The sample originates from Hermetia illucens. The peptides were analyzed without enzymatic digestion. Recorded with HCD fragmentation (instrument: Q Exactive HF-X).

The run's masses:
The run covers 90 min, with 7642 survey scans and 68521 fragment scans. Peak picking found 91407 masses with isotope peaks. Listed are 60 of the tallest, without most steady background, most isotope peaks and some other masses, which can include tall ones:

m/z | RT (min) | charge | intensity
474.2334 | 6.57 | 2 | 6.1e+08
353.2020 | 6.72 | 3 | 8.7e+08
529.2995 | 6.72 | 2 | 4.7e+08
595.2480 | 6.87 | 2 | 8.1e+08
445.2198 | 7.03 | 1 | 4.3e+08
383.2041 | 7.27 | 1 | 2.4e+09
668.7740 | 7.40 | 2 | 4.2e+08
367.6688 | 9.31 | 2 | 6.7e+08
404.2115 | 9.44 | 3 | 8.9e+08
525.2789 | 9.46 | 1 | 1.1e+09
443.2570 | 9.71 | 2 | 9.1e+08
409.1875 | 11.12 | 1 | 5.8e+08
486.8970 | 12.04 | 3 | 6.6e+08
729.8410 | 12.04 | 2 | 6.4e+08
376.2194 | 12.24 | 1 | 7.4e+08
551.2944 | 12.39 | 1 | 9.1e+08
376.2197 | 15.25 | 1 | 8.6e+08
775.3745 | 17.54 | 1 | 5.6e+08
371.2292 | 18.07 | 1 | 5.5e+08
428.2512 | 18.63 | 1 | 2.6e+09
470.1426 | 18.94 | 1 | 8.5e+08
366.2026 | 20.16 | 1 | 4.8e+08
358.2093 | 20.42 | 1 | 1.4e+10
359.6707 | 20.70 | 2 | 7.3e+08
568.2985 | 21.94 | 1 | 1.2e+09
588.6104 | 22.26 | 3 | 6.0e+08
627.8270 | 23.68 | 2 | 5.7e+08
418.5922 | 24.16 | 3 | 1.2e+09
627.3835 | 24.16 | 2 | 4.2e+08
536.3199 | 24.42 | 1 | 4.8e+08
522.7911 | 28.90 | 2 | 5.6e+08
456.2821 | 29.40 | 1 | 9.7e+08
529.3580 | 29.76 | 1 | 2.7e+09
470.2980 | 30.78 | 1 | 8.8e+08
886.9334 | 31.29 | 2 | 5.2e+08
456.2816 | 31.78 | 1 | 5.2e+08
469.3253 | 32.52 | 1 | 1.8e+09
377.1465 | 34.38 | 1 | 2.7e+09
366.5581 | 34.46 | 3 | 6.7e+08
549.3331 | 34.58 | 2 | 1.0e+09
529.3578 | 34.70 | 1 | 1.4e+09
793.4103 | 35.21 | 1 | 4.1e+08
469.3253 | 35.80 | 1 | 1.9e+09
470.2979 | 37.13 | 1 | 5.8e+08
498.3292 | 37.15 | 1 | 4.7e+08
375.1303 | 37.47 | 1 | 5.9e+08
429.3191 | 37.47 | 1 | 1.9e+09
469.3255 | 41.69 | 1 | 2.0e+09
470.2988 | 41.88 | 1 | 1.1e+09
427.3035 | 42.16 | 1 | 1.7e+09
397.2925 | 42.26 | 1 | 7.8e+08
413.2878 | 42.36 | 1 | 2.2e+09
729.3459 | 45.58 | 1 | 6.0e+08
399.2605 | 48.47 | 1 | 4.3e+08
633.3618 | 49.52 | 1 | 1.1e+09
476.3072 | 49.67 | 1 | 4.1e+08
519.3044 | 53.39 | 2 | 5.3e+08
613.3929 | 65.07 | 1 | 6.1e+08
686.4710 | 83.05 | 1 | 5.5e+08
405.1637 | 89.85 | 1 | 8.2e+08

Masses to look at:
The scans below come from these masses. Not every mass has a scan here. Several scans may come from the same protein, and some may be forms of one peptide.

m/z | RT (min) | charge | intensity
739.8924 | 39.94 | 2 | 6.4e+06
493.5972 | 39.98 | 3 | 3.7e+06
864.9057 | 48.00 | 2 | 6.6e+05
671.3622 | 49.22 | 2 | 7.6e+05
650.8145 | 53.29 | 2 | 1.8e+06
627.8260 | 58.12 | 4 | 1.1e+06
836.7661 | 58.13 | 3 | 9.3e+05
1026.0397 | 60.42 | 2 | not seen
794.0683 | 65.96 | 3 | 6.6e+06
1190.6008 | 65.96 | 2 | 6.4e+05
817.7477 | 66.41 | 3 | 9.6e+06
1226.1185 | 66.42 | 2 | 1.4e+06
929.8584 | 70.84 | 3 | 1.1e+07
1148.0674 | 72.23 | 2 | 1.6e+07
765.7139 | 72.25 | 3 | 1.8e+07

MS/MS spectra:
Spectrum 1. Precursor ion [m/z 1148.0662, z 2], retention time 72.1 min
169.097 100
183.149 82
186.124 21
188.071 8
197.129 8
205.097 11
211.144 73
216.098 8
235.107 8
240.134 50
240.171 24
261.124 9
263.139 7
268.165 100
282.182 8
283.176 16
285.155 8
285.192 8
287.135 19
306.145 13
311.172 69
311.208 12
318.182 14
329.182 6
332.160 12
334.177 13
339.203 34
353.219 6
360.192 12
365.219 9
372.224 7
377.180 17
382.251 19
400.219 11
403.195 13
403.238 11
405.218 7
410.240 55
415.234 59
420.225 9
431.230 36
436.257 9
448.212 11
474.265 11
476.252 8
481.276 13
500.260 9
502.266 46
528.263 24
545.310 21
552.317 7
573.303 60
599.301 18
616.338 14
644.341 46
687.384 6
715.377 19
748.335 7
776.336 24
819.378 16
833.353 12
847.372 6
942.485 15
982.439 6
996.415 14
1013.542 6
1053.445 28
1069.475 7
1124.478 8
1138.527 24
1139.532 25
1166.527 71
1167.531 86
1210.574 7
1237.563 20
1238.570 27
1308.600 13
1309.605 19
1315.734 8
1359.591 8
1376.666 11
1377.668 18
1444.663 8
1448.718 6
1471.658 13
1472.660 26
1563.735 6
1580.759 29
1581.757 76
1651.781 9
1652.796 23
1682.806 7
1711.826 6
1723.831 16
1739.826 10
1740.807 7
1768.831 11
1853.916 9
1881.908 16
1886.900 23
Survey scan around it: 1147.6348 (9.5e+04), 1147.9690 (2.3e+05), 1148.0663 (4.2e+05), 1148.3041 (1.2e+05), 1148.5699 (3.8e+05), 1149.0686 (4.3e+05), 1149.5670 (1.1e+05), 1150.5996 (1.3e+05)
Peak assignments: 205.10 y1, 318.18 y2, 415.23 y3, 942.49 y8, 1580.76 y14, 1651.78 y15, 240.13 b3, 311.17 b4, 410.24 b5, 573.30 b6, 644.34 b7, 715.38 b8, 283.18 a4, 545.31 a6, 687.38 a8, 268.17 int PAV, 306.15 int YAA, 334.18 int AVY, 339.20 int APAV, 403.20 int YAAP, 431.23 int PAVY, 502.27 int PAVYA
Proposed sequence: AAPAVYAAPSYGYAHGYGIPIW
ID confidence: strong
Competing matches: none in contention
From: Uncharacterized protein (HERILL_LOCUS4010, A0A7R8UHX2)

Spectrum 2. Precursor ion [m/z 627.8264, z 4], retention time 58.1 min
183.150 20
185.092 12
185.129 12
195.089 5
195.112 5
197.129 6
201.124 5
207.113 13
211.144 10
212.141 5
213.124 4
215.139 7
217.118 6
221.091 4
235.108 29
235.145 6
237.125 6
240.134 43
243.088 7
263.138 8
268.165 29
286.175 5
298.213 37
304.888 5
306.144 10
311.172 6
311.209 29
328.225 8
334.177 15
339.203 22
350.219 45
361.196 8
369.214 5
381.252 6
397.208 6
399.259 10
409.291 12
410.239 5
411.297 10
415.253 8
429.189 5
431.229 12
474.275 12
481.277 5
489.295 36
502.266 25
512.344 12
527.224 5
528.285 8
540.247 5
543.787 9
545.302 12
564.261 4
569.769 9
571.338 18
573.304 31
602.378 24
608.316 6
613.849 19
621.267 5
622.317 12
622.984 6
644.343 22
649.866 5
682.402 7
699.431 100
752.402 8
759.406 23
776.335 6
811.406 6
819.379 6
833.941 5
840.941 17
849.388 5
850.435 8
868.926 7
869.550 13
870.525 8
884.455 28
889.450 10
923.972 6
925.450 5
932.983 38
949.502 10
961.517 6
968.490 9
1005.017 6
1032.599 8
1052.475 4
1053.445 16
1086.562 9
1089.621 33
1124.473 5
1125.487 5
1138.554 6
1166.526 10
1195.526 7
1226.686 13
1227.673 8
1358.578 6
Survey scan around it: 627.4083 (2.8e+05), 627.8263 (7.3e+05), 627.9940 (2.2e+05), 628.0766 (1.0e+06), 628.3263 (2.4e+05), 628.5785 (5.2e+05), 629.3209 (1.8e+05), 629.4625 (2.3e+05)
Peak assignments: 489.30 y3, 602.38 y4, 699.43 y5, 350.22 y5^2, 1032.60 y8, 1089.62 y9, 1226.69 y10, 613.85 y10^2, 759.41 y13^2, 840.94 y14^2, 884.46 y15^2, 932.98 y16^2, 622.32 y16^3, 968.49 y17^2, 240.13 b3, 339.20 b4, 502.27 b5, 573.30 b6, 644.34 b7, 682.40 y5-17, 923.97 y16-18^2, 212.14 a3, 311.21 a4, 474.28 a5, 183.15 int IP-28, 185.09 int PS, 195.09 int HG, 207.11 int YA-28, 211.14 int IP, 221.09 int YG, 235.11 int YA, 235.15 int VY-28, 263.14 int VY, 268.17 int PAV, 306.14 int YAA, 334.18 int AVY, 381.25 int GIPI, 429.19 int GYAH, 431.23 int PAVY
Proposed sequence: APAVYAAPSYGYAHGYGIPIWRK
ID confidence: very strong
Competing matches: none in contention
From: Uncharacterized protein (HERILL_LOCUS4010, A0A7R8UHX2)

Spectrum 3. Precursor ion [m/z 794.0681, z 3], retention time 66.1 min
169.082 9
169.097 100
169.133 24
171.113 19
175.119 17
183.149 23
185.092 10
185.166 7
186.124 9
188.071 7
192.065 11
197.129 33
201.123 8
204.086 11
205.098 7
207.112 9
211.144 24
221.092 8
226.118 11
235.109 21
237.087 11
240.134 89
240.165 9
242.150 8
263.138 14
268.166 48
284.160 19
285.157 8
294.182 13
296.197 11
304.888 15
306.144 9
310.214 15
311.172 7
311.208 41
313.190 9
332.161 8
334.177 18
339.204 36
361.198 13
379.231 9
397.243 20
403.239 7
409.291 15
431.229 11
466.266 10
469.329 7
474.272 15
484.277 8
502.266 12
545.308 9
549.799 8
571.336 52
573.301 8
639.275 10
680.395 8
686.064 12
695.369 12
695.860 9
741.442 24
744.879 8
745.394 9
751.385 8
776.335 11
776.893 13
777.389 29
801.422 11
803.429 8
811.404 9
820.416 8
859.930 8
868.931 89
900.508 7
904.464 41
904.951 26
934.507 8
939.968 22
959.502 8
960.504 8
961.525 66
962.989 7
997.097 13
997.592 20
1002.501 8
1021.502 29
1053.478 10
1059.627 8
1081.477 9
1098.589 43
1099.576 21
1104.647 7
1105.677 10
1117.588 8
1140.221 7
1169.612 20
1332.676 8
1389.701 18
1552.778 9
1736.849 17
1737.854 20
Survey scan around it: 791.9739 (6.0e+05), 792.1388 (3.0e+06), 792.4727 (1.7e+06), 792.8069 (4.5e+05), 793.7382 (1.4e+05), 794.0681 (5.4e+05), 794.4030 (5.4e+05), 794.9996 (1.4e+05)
Compared with scan 2, the neutral mass is about 128.09 Da lighter. The peaks in common include scan 2's b3, b4, b5 and b6. Shifted by that mass, divided by the ion's charge: scan 2's y3 to 361.20 (y2 here), y5 to 571.34 (y4 here), y9 to 961.53 (y8 here), y10 to 1098.59 (y9 here), y10^2 to 549.80 (y9^2 here).
Peak assignments: 175.12 y1, 361.20 y2, 571.34 y4, 741.44 y6, 961.53 y8, 1098.59 y9, 549.80 y9^2, 1169.61 y10, 1332.68 y11, 1389.70 y12, 695.37 y12^2, 1552.78 y13, 776.89 y13^2, 820.42 y14^2, 1736.85 y15, 868.93 y15^2, 904.46 y16^2, 939.97 y17^2, 1021.50 y18^2, 169.10 b2, 240.13 b3, 339.20 b4, 502.27 b5, 573.30 b6, 811.40 y14-18^2, 859.93 y15-18^2, 311.21 a4, 474.27 a5, 545.31 a6, 171.11 int AV, 183.15 int IP-28, 185.09 int PS, 207.11 int YA-28, 211.14 int IP, 221.09 int YG, 235.11 int YA, 263.14 int VY, 268.17 int PAV, 306.14 int YAA, 334.18 int AVY, 431.23 int PAVY, 639.28 int PSYGYA, 1737.85 y15 13C
Proposed sequence: APAVYAAPSYGYAHGYGIPIWR
ID confidence: very strong
Competing matches: none in contention
From: Uncharacterized protein (HERILL_LOCUS4010, A0A7R8UHX2)

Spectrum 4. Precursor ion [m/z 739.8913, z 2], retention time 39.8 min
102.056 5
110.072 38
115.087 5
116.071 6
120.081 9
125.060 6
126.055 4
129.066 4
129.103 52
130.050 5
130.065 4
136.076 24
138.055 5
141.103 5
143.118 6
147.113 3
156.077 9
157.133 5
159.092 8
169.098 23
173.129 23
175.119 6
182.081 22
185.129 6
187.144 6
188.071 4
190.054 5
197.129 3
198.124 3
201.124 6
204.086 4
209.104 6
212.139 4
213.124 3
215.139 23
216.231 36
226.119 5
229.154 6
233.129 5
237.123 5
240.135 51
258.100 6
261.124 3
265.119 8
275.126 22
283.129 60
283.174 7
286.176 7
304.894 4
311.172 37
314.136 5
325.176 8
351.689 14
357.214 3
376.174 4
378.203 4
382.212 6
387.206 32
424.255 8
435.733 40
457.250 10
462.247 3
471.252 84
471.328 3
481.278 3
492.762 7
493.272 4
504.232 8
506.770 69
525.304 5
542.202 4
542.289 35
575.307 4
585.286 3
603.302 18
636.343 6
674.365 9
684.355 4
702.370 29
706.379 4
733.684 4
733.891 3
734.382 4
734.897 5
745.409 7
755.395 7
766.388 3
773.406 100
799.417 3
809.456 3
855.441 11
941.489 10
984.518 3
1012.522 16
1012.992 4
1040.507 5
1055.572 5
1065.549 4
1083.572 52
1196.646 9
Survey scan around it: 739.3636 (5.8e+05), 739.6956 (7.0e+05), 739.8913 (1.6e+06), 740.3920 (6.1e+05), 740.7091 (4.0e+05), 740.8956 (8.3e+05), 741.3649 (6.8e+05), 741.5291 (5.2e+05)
Peak assignments: 182.08 y1, 283.13 y2, 706.38 y7, 275.13 b2, 376.17 b3, 504.23 b5, 603.30 b6, 702.37 b7, 351.69 b7^2, 773.41 b8, 387.21 b8^2, 435.73 b9^2, 941.49 b10, 471.25 b10^2, 506.77 b11^2, 1083.57 b12, 542.29 b12^2, 1196.65 b13, 265.12 y2-18, 378.20 y3-18, 585.29 b6-18, 684.36 b7-18, 755.40 b8-18, 462.25 b10-18^2, 575.31 a6, 745.41 a8, 1055.57 a12, 129.07 int GA, 141.10 int AP-28, 157.13 int AI-28, 169.10 int AP, 185.13 int AI, 187.14 int IT-28, 197.13 int IT-18, 215.14 int IT, 240.14 int APA, 286.18 int AIT, 311.17 int APAA, 357.21 int AAIT, 424.26 int PAAAI, 525.30 int PAAAIT, 110.07 imm H, 136.08 imm Y
Proposed sequence: HHTGAVVAPAAAITY
ID confidence: very strong
Competing matches: none in contention
From: Uncharacterized protein (HERILL_LOCUS4010, A0A7R8UHX2)

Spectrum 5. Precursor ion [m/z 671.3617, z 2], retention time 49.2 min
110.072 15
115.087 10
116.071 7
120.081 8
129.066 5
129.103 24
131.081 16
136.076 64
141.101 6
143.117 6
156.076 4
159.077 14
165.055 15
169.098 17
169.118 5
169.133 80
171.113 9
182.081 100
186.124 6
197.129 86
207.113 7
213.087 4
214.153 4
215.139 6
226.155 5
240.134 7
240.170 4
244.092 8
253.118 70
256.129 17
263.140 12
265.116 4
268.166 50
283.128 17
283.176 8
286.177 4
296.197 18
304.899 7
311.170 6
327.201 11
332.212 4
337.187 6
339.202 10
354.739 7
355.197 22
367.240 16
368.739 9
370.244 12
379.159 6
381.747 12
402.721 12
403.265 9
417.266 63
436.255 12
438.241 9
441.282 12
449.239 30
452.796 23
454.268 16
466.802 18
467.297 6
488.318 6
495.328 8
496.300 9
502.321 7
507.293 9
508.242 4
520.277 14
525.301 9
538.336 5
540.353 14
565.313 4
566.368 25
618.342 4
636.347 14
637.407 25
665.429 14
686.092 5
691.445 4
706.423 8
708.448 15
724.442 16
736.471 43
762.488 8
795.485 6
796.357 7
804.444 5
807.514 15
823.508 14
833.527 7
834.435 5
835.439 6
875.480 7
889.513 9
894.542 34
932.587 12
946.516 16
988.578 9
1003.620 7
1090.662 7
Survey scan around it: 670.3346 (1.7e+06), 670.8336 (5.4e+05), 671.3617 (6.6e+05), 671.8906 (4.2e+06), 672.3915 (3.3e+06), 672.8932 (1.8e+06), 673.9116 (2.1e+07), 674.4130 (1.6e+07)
Relative to scan 4, the neutral mass is about 137.06 Da lighter. The peaks in common include that scan's y1 and y2. Moved by the same mass, divided by the ion's charge: that scan's b7 to 565.31 (b6 here), b8 to 636.35 (b7 here), b10 to 804.44 (b9 here), b10^2 to 402.72 (b9^2 here), b11^2 to 438.24 (b10^2 here).
Peak assignments: 182.08 y1, 283.13 y2, 565.31 b6, 636.35 b7, 804.44 b9, 402.72 b9^2, 875.48 b10, 438.24 b10^2, 946.52 b11, 265.12 y2-18, 449.24 y4-18, 520.28 y5-18, 618.34 b7-18, 240.13 int APA, 268.17 int VAP, 286.18 int AIT, 311.17 int APAA, 327.20 int GAVV, 339.20 int VAPA, 525.30 int PAAAIT, 110.07 imm H, 136.08 imm Y
Proposed sequence: HTGAVVAPAAAITY
ID confidence: very strong
Competing matches: none in contention
From: Uncharacterized protein (HERILL_LOCUS4010, A0A7R8UHX2)

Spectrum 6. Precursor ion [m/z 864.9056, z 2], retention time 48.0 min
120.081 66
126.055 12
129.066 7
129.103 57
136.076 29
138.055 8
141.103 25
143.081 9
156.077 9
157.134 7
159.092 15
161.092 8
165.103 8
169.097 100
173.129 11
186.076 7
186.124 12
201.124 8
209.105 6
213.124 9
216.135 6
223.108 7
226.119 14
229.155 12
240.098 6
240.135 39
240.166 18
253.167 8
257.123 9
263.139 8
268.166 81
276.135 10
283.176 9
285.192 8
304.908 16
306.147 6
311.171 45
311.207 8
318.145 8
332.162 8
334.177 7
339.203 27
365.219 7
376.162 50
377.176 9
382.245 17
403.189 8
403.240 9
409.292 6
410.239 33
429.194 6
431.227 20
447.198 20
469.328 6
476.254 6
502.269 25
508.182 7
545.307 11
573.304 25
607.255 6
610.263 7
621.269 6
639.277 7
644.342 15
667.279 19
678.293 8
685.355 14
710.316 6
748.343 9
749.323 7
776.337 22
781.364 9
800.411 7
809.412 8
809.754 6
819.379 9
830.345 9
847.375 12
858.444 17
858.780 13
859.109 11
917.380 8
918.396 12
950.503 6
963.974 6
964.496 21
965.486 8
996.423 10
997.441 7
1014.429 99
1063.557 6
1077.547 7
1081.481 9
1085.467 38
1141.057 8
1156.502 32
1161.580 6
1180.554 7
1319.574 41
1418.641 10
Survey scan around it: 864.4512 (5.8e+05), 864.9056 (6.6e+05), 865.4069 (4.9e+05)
Against scan 1, this peptide measures about 566.32 Da lighter. Recurring here: scan 1's b3, b4, b5, b6 and b7. Moved by the same mass: that scan's y8 to 376.16 (y3 here), y14 to 1014.43 (y9 here), y15 to 1085.47 (y10 here).
Peak assignments: 376.16 y3, 447.20 y4, 610.26 y5, 667.28 y6, 830.35 y7, 917.38 y8, 1014.43 y9, 1085.47 y10, 1156.50 y11, 1319.57 y12, 1418.64 y13, 143.08 b2, 240.14 b3, 311.17 b4, 410.24 b5, 573.30 b6, 644.34 b7, 996.42 y9-18, 283.18 a4, 382.25 a5, 545.31 a6, 268.17 int PAV, 306.15 int YAA, 334.18 int AVY, 339.20 int APAV, 431.23 int PAVY, 502.27 int PAVYA, 639.28 int PSYGYA, 136.08 imm Y
Proposed sequence: AAPAVYAAPSYGYAHGY
ID confidence: very strong
Competing matches: none in contention
From: Uncharacterized protein (HERILL_LOCUS4010, A0A7R8UHX2)

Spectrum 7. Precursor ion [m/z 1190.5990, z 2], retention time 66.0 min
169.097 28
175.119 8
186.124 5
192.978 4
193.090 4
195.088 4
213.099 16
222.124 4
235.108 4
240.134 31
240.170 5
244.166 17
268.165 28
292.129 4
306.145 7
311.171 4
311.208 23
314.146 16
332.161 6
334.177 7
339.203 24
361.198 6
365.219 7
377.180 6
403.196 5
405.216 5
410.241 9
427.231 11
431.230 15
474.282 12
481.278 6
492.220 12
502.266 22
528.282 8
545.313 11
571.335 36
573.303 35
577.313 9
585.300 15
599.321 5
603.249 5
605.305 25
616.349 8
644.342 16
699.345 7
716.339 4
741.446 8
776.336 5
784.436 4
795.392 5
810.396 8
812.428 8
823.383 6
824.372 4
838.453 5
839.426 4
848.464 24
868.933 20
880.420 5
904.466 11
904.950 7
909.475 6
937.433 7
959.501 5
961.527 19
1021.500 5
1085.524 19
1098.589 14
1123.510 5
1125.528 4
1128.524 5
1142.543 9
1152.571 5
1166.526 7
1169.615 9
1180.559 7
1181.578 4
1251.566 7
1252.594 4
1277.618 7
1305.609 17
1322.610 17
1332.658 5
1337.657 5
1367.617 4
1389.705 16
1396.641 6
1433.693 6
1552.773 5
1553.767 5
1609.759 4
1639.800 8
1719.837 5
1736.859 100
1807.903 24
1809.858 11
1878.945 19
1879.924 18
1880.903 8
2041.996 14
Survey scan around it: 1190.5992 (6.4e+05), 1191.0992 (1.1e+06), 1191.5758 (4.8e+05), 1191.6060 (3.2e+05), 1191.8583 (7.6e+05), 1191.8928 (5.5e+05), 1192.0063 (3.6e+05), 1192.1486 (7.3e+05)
The same neutral mass as scan 3, in a different charge state and at about the same time. Shared peaks include that scan's y8, y9, y10, y12, y13, y15, y15^2 and y18^2.
Peak assignments: 175.12 y1, 361.20 y2, 474.28 y3, 571.34 y4, 741.45 y6, 961.53 y8, 1098.59 y9, 1169.62 y10, 1389.71 y12, 1552.77 y13, 1639.80 y14, 1736.86 y15, 868.93 y15^2, 1807.90 y16, 1878.95 y17, 2042.00 y18, 1021.50 y18^2, 169.10 b2, 240.13 b3, 339.20 b4, 502.27 b5, 573.30 b6, 644.34 b7, 1809.86 b18, 1719.84 y15-17, 222.12 b3-18, 311.21 a4, 545.31 a6, 616.35 a7, 195.09 int HG, 235.11 int YA, 268.17 int PAV, 292.13 int GYA, 306.15 int YAA, 334.18 int AVY, 403.20 int YAAP, 405.22 int AVYA, 431.23 int PAVY, 1553.77 y13 13C
Proposed sequence: APAVYAAPSYGYAHGYGIPIWR
ID confidence: very strong
Competing matches: none in contention
From: Uncharacterized protein (HERILL_LOCUS4010, A0A7R8UHX2)

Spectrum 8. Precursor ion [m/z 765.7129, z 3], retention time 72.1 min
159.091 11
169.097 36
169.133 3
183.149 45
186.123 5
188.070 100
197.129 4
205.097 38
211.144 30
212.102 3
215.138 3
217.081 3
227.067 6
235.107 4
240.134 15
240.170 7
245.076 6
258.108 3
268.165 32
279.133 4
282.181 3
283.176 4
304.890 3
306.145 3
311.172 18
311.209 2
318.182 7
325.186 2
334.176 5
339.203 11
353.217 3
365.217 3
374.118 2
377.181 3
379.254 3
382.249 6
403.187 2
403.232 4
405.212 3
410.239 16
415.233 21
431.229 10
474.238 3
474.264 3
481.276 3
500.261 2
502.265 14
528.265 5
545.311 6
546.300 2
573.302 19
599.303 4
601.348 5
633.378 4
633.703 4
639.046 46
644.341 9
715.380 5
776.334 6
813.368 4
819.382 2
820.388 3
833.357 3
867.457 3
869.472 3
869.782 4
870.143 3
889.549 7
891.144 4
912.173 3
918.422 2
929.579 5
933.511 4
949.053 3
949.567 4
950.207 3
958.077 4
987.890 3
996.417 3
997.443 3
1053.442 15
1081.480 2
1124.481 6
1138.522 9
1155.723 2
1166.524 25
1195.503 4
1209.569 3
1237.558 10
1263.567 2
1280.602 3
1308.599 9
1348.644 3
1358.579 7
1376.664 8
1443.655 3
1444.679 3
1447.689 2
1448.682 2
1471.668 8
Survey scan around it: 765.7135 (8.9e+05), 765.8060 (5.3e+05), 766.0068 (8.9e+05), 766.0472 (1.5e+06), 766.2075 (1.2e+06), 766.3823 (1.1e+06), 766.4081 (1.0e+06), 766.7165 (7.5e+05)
The same neutral mass as scan 1, at another charge and at about the same time. Recurring here: that scan's b4, b5, b6, b7, b8, y1, y2 and y3.
Peak assignments: 205.10 y1, 318.18 y2, 415.23 y3, 240.13 b3, 311.17 b4, 410.24 b5, 573.30 b6, 644.34 b7, 715.38 b8, 283.18 a4, 545.31 a6, 159.09 imm W
Proposed sequence: AAPAVYAAPSYGYAHGYGIPIW
ID confidence: strong
Competing matches: none in contention
From: Uncharacterized protein (HERILL_LOCUS4010, A0A7R8UHX2)

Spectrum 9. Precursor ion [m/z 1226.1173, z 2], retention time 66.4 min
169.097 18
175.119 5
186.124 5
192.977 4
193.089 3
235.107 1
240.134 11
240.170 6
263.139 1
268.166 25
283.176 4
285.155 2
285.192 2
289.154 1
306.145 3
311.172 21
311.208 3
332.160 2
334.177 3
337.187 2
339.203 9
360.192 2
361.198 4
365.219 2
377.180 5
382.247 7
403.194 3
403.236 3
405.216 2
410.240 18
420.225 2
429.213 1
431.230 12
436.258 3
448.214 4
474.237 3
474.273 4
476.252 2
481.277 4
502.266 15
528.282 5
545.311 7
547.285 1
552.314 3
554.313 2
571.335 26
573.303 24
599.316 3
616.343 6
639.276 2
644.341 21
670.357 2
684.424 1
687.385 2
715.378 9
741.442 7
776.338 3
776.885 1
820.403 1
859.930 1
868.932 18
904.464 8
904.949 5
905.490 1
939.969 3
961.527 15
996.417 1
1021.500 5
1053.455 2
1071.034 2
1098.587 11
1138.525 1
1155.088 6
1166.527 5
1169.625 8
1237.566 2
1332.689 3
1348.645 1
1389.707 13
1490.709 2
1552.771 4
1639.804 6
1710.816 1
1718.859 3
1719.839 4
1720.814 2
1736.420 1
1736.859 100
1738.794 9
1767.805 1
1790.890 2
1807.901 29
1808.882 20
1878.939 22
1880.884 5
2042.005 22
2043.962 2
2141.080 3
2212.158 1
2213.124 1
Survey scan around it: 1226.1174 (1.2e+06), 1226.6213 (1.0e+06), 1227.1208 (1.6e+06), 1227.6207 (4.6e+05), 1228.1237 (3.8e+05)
Compared with scan 7, this peptide measures about 71.04 Da heavier. Recurring here: scan 7's y13, y14, y15, y15^2, y16, y17, y18 and y18^2. Moved by the same mass: scan 7's b2 to 240.13 (b3 here), b3 to 311.17 (b4 here), b4 to 410.24 (b5 here), b5 to 573.30 (b6 here), b6 to 644.34 (b7 here).
Peak assignments: 175.12 y1, 361.20 y2, 571.34 y4, 684.42 y5, 741.44 y6, 961.53 y8, 1098.59 y9, 1169.63 y10, 1332.69 y11, 1389.71 y12, 1552.77 y13, 776.89 y13^2, 1639.80 y14, 820.40 y14^2, 1736.86 y15, 868.93 y15^2, 1807.90 y16, 1878.94 y17, 939.97 y17^2, 2042.01 y18, 1021.50 y18^2, 2141.08 y19, 1071.03 y19^2, 1155.09 y21^2, 240.13 b3, 311.17 b4, 410.24 b5, 573.30 b6, 644.34 b7, 715.38 b8, 1490.71 b15, 1767.81 b18, 1880.88 b19, 554.31 y4-17, 1718.86 y15-18, 1719.84 y15-17, 859.93 y15-18^2, 283.18 a4, 382.25 a5, 545.31 a6, 616.34 a7, 687.39 a8, 169.10 int AP, 235.11 int YA, 263.14 int VY, 268.17 int PAV, 306.15 int YAA, 334.18 int AVY, 339.20 int APAV, 405.22 int AVYA, 431.23 int PAVY, 502.27 int PAVYA, 639.28 int PSYGYA
Proposed sequence: AAPAVYAAPSYGYAHGYGIPIWR
ID confidence: very strong
Competing matches: none in contention
From: Uncharacterized protein (HERILL_LOCUS4010, A0A7R8UHX2)

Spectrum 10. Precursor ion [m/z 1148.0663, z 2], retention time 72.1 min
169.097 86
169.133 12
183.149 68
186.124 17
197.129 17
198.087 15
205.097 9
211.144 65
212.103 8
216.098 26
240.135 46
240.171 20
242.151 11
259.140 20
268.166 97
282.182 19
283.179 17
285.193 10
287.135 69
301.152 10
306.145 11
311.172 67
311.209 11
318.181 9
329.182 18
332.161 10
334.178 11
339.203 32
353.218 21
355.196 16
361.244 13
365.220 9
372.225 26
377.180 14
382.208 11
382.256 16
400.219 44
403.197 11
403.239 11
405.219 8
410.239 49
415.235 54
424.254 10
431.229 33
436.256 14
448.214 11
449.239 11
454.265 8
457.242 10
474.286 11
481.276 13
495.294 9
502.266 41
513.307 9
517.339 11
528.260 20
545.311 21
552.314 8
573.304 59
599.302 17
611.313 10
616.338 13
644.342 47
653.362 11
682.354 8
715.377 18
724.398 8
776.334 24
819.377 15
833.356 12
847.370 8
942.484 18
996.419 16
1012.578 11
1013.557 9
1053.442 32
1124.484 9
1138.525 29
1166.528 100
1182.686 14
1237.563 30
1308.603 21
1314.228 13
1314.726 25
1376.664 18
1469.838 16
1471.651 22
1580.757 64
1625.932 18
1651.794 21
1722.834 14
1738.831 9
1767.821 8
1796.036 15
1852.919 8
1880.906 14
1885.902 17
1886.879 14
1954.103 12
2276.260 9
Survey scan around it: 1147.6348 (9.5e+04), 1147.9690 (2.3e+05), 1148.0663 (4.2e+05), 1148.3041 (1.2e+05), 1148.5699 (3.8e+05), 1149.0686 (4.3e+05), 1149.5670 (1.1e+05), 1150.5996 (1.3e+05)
Same precursor as scan 1 and at about the same time. Recurring here: that scan's b7, b8, y1, y2, y3, y8, y14 and y15.
Peak assignments: 205.10 y1, 318.18 y2, 415.24 y3, 942.48 y8, 1580.76 y14, 1651.79 y15, 1722.83 y16, 1885.90 y17, 240.14 b3, 311.17 b4, 410.24 b5, 573.30 b6, 644.34 b7, 715.38 b8, 1767.82 b18, 1880.91 b19, 283.18 a4, 545.31 a6, 268.17 int PAV, 306.15 int YAA, 334.18 int AVY, 339.20 int APAV, 403.20 int YAAP, 431.23 int PAVY, 502.27 int PAVYA
Proposed sequence: AAPAVYAAPSYGYAHGYGIPIW
ID confidence: very strong
Competing matches: none in contention
From: Uncharacterized protein (HERILL_LOCUS4010, A0A7R8UHX2)

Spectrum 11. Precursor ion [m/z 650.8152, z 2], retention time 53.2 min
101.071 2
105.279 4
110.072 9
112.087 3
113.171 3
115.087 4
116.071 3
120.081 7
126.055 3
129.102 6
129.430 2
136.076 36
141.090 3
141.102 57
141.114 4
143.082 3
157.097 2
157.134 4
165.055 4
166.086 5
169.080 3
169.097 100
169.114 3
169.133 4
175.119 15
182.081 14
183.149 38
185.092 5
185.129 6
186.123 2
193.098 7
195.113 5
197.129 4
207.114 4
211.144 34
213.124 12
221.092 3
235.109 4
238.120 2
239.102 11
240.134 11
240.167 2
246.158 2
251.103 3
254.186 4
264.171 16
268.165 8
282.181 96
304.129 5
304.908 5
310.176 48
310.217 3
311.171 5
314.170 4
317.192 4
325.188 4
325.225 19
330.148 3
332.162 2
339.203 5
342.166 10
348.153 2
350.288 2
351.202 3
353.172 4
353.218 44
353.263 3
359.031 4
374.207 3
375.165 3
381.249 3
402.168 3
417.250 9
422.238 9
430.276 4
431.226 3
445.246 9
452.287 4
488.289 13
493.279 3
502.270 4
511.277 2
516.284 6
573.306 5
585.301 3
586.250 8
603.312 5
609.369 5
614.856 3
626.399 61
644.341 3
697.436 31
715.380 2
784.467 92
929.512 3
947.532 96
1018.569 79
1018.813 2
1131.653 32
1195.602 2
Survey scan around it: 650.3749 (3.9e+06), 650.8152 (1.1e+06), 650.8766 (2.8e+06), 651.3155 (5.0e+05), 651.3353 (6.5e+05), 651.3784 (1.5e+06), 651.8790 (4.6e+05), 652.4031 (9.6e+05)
Relative to scan 6, this peptide measures about 428.18 Da lighter. The peaks in common include that scan's b2, b3, b4, b6 and b7. Shifted by that mass: that scan's y5 to 182.08 (y1 here), y6 to 239.10 (y2 here), y7 to 402.17 (y3 here), y9 to 586.25 (y5 here).
Peak assignments: 182.08 y1, 239.10 y2, 402.17 y3, 586.25 y5, 143.08 b2, 240.13 b3, 311.17 b4, 573.31 b6, 644.34 b7, 715.38 b8, 221.09 y2-18, 115.09 a2, 136.08 imm Y
Proposed sequence: AAPAVYAAPSYGY
ID confidence: strong
Competing matches: none in contention
From: Uncharacterized protein (HERILL_LOCUS4010, A0A7R8UHX2)

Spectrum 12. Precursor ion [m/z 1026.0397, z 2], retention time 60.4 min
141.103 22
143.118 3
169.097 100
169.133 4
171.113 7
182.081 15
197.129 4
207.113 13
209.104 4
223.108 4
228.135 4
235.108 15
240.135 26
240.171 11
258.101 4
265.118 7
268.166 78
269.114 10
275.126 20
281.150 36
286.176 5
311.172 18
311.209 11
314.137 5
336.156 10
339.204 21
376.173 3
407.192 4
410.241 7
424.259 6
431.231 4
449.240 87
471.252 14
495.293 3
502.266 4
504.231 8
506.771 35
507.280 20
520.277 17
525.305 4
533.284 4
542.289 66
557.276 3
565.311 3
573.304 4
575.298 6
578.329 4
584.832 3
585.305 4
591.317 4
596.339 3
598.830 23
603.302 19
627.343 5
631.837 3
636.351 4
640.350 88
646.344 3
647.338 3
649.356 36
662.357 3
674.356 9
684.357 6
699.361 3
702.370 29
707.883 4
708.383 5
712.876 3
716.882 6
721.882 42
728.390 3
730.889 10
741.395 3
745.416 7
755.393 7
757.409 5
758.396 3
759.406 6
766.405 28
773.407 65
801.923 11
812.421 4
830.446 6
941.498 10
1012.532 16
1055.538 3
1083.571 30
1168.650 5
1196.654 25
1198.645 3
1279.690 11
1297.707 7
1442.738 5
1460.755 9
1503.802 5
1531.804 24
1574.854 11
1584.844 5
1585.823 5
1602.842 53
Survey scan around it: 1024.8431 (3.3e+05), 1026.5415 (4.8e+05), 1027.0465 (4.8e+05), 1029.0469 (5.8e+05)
Compared with scan 4, this peptide measures about 572.30 Da heavier. Shared peaks include scan 4's b8, b10, b10^2, b11^2, b12, b12^2, b13 and y1.
Peak assignments: 182.08 y1, 281.15 y2, 449.24 y4, 520.28 y5, 591.32 y6, 275.13 b2, 376.17 b3, 504.23 b5, 603.30 b6, 702.37 b7, 773.41 b8, 941.50 b10, 471.25 b10^2, 1012.53 b11, 506.77 b11^2, 1083.57 b12, 542.29 b12^2, 1196.65 b13, 598.83 b13^2, 1297.71 b14, 649.36 b14^2, 1460.76 b15, 730.89 b15^2, 1531.80 b16, 766.41 b16^2, 1602.84 b17, 801.92 b17^2, 431.23 y4-18, 684.36 b7-18, 755.39 b8-18, 533.28 b12-18^2, 1279.69 b14-18, 640.35 b14-18^2, 721.88 b15-18^2, 1584.84 b17-18, 745.42 a8, 1503.80 a16, 1574.85 a17, 141.10 int AP-28, 143.12 int AV-28, 169.10 int AP, 171.11 int AV, 207.11 int YA-28, 228.14 int GAV, 235.11 int YA, 240.14 int APA, 265.12 int TY, 268.17 int VAP, 286.18 int AIT, 311.17 int APAA, 336.16 int TYA, 339.20 int VAPA, 407.19 int TYAA, 424.26 int PAAAI, 525.31 int PAAAIT
Proposed sequence: HHTGAVVAPAAAITYAAPAVY
ID confidence: very strong
Competing matches: none in contention
From: Uncharacterized protein (HERILL_LOCUS4010, A0A7R8UHX2)

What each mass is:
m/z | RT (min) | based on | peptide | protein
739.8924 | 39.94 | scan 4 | HHTGAVVAPAAAITY | Uncharacterized protein (A0A7R8UHX2)
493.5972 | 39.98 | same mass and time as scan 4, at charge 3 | HHTGAVVAPAAAITY | Uncharacterized protein (A0A7R8UHX2)
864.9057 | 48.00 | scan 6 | AAPAVYAAPSYGYAHGY | Uncharacterized protein (A0A7R8UHX2)
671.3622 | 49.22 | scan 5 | HTGAVVAPAAAITY | Uncharacterized protein (A0A7R8UHX2)
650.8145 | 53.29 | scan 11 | AAPAVYAAPSYGY | Uncharacterized protein (A0A7R8UHX2)
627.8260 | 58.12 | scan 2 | APAVYAAPSYGYAHGYGIPIWRK | Uncharacterized protein (A0A7R8UHX2)
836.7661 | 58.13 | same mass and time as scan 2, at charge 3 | APAVYAAPSYGYAHGYGIPIWRK | Uncharacterized protein (A0A7R8UHX2)
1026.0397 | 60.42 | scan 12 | HHTGAVVAPAAAITYAAPAVY | Uncharacterized protein (A0A7R8UHX2)
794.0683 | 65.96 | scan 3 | APAVYAAPSYGYAHGYGIPIWR | Uncharacterized protein (A0A7R8UHX2)
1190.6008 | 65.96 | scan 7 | APAVYAAPSYGYAHGYGIPIWR | Uncharacterized protein (A0A7R8UHX2)
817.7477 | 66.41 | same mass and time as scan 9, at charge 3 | AAPAVYAAPSYGYAHGYGIPIWR | Uncharacterized protein (A0A7R8UHX2)
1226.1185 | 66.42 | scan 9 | AAPAVYAAPSYGYAHGYGIPIWR | Uncharacterized protein (A0A7R8UHX2)
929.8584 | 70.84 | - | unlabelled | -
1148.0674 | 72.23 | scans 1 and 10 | AAPAVYAAPSYGYAHGYGIPIW | Uncharacterized protein (A0A7R8UHX2)
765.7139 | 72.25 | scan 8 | AAPAVYAAPSYGYAHGYGIPIW | Uncharacterized protein (A0A7R8UHX2)

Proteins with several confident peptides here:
- Scans 1, 2, 3, 4, 5, 6, 7, 8, 9, 10, 11 and 12: 9 peptides of Uncharacterized protein (HERILL_LOCUS4010, A0A7R8UHX2). These scans cover residues 42-80 of its 85 residues.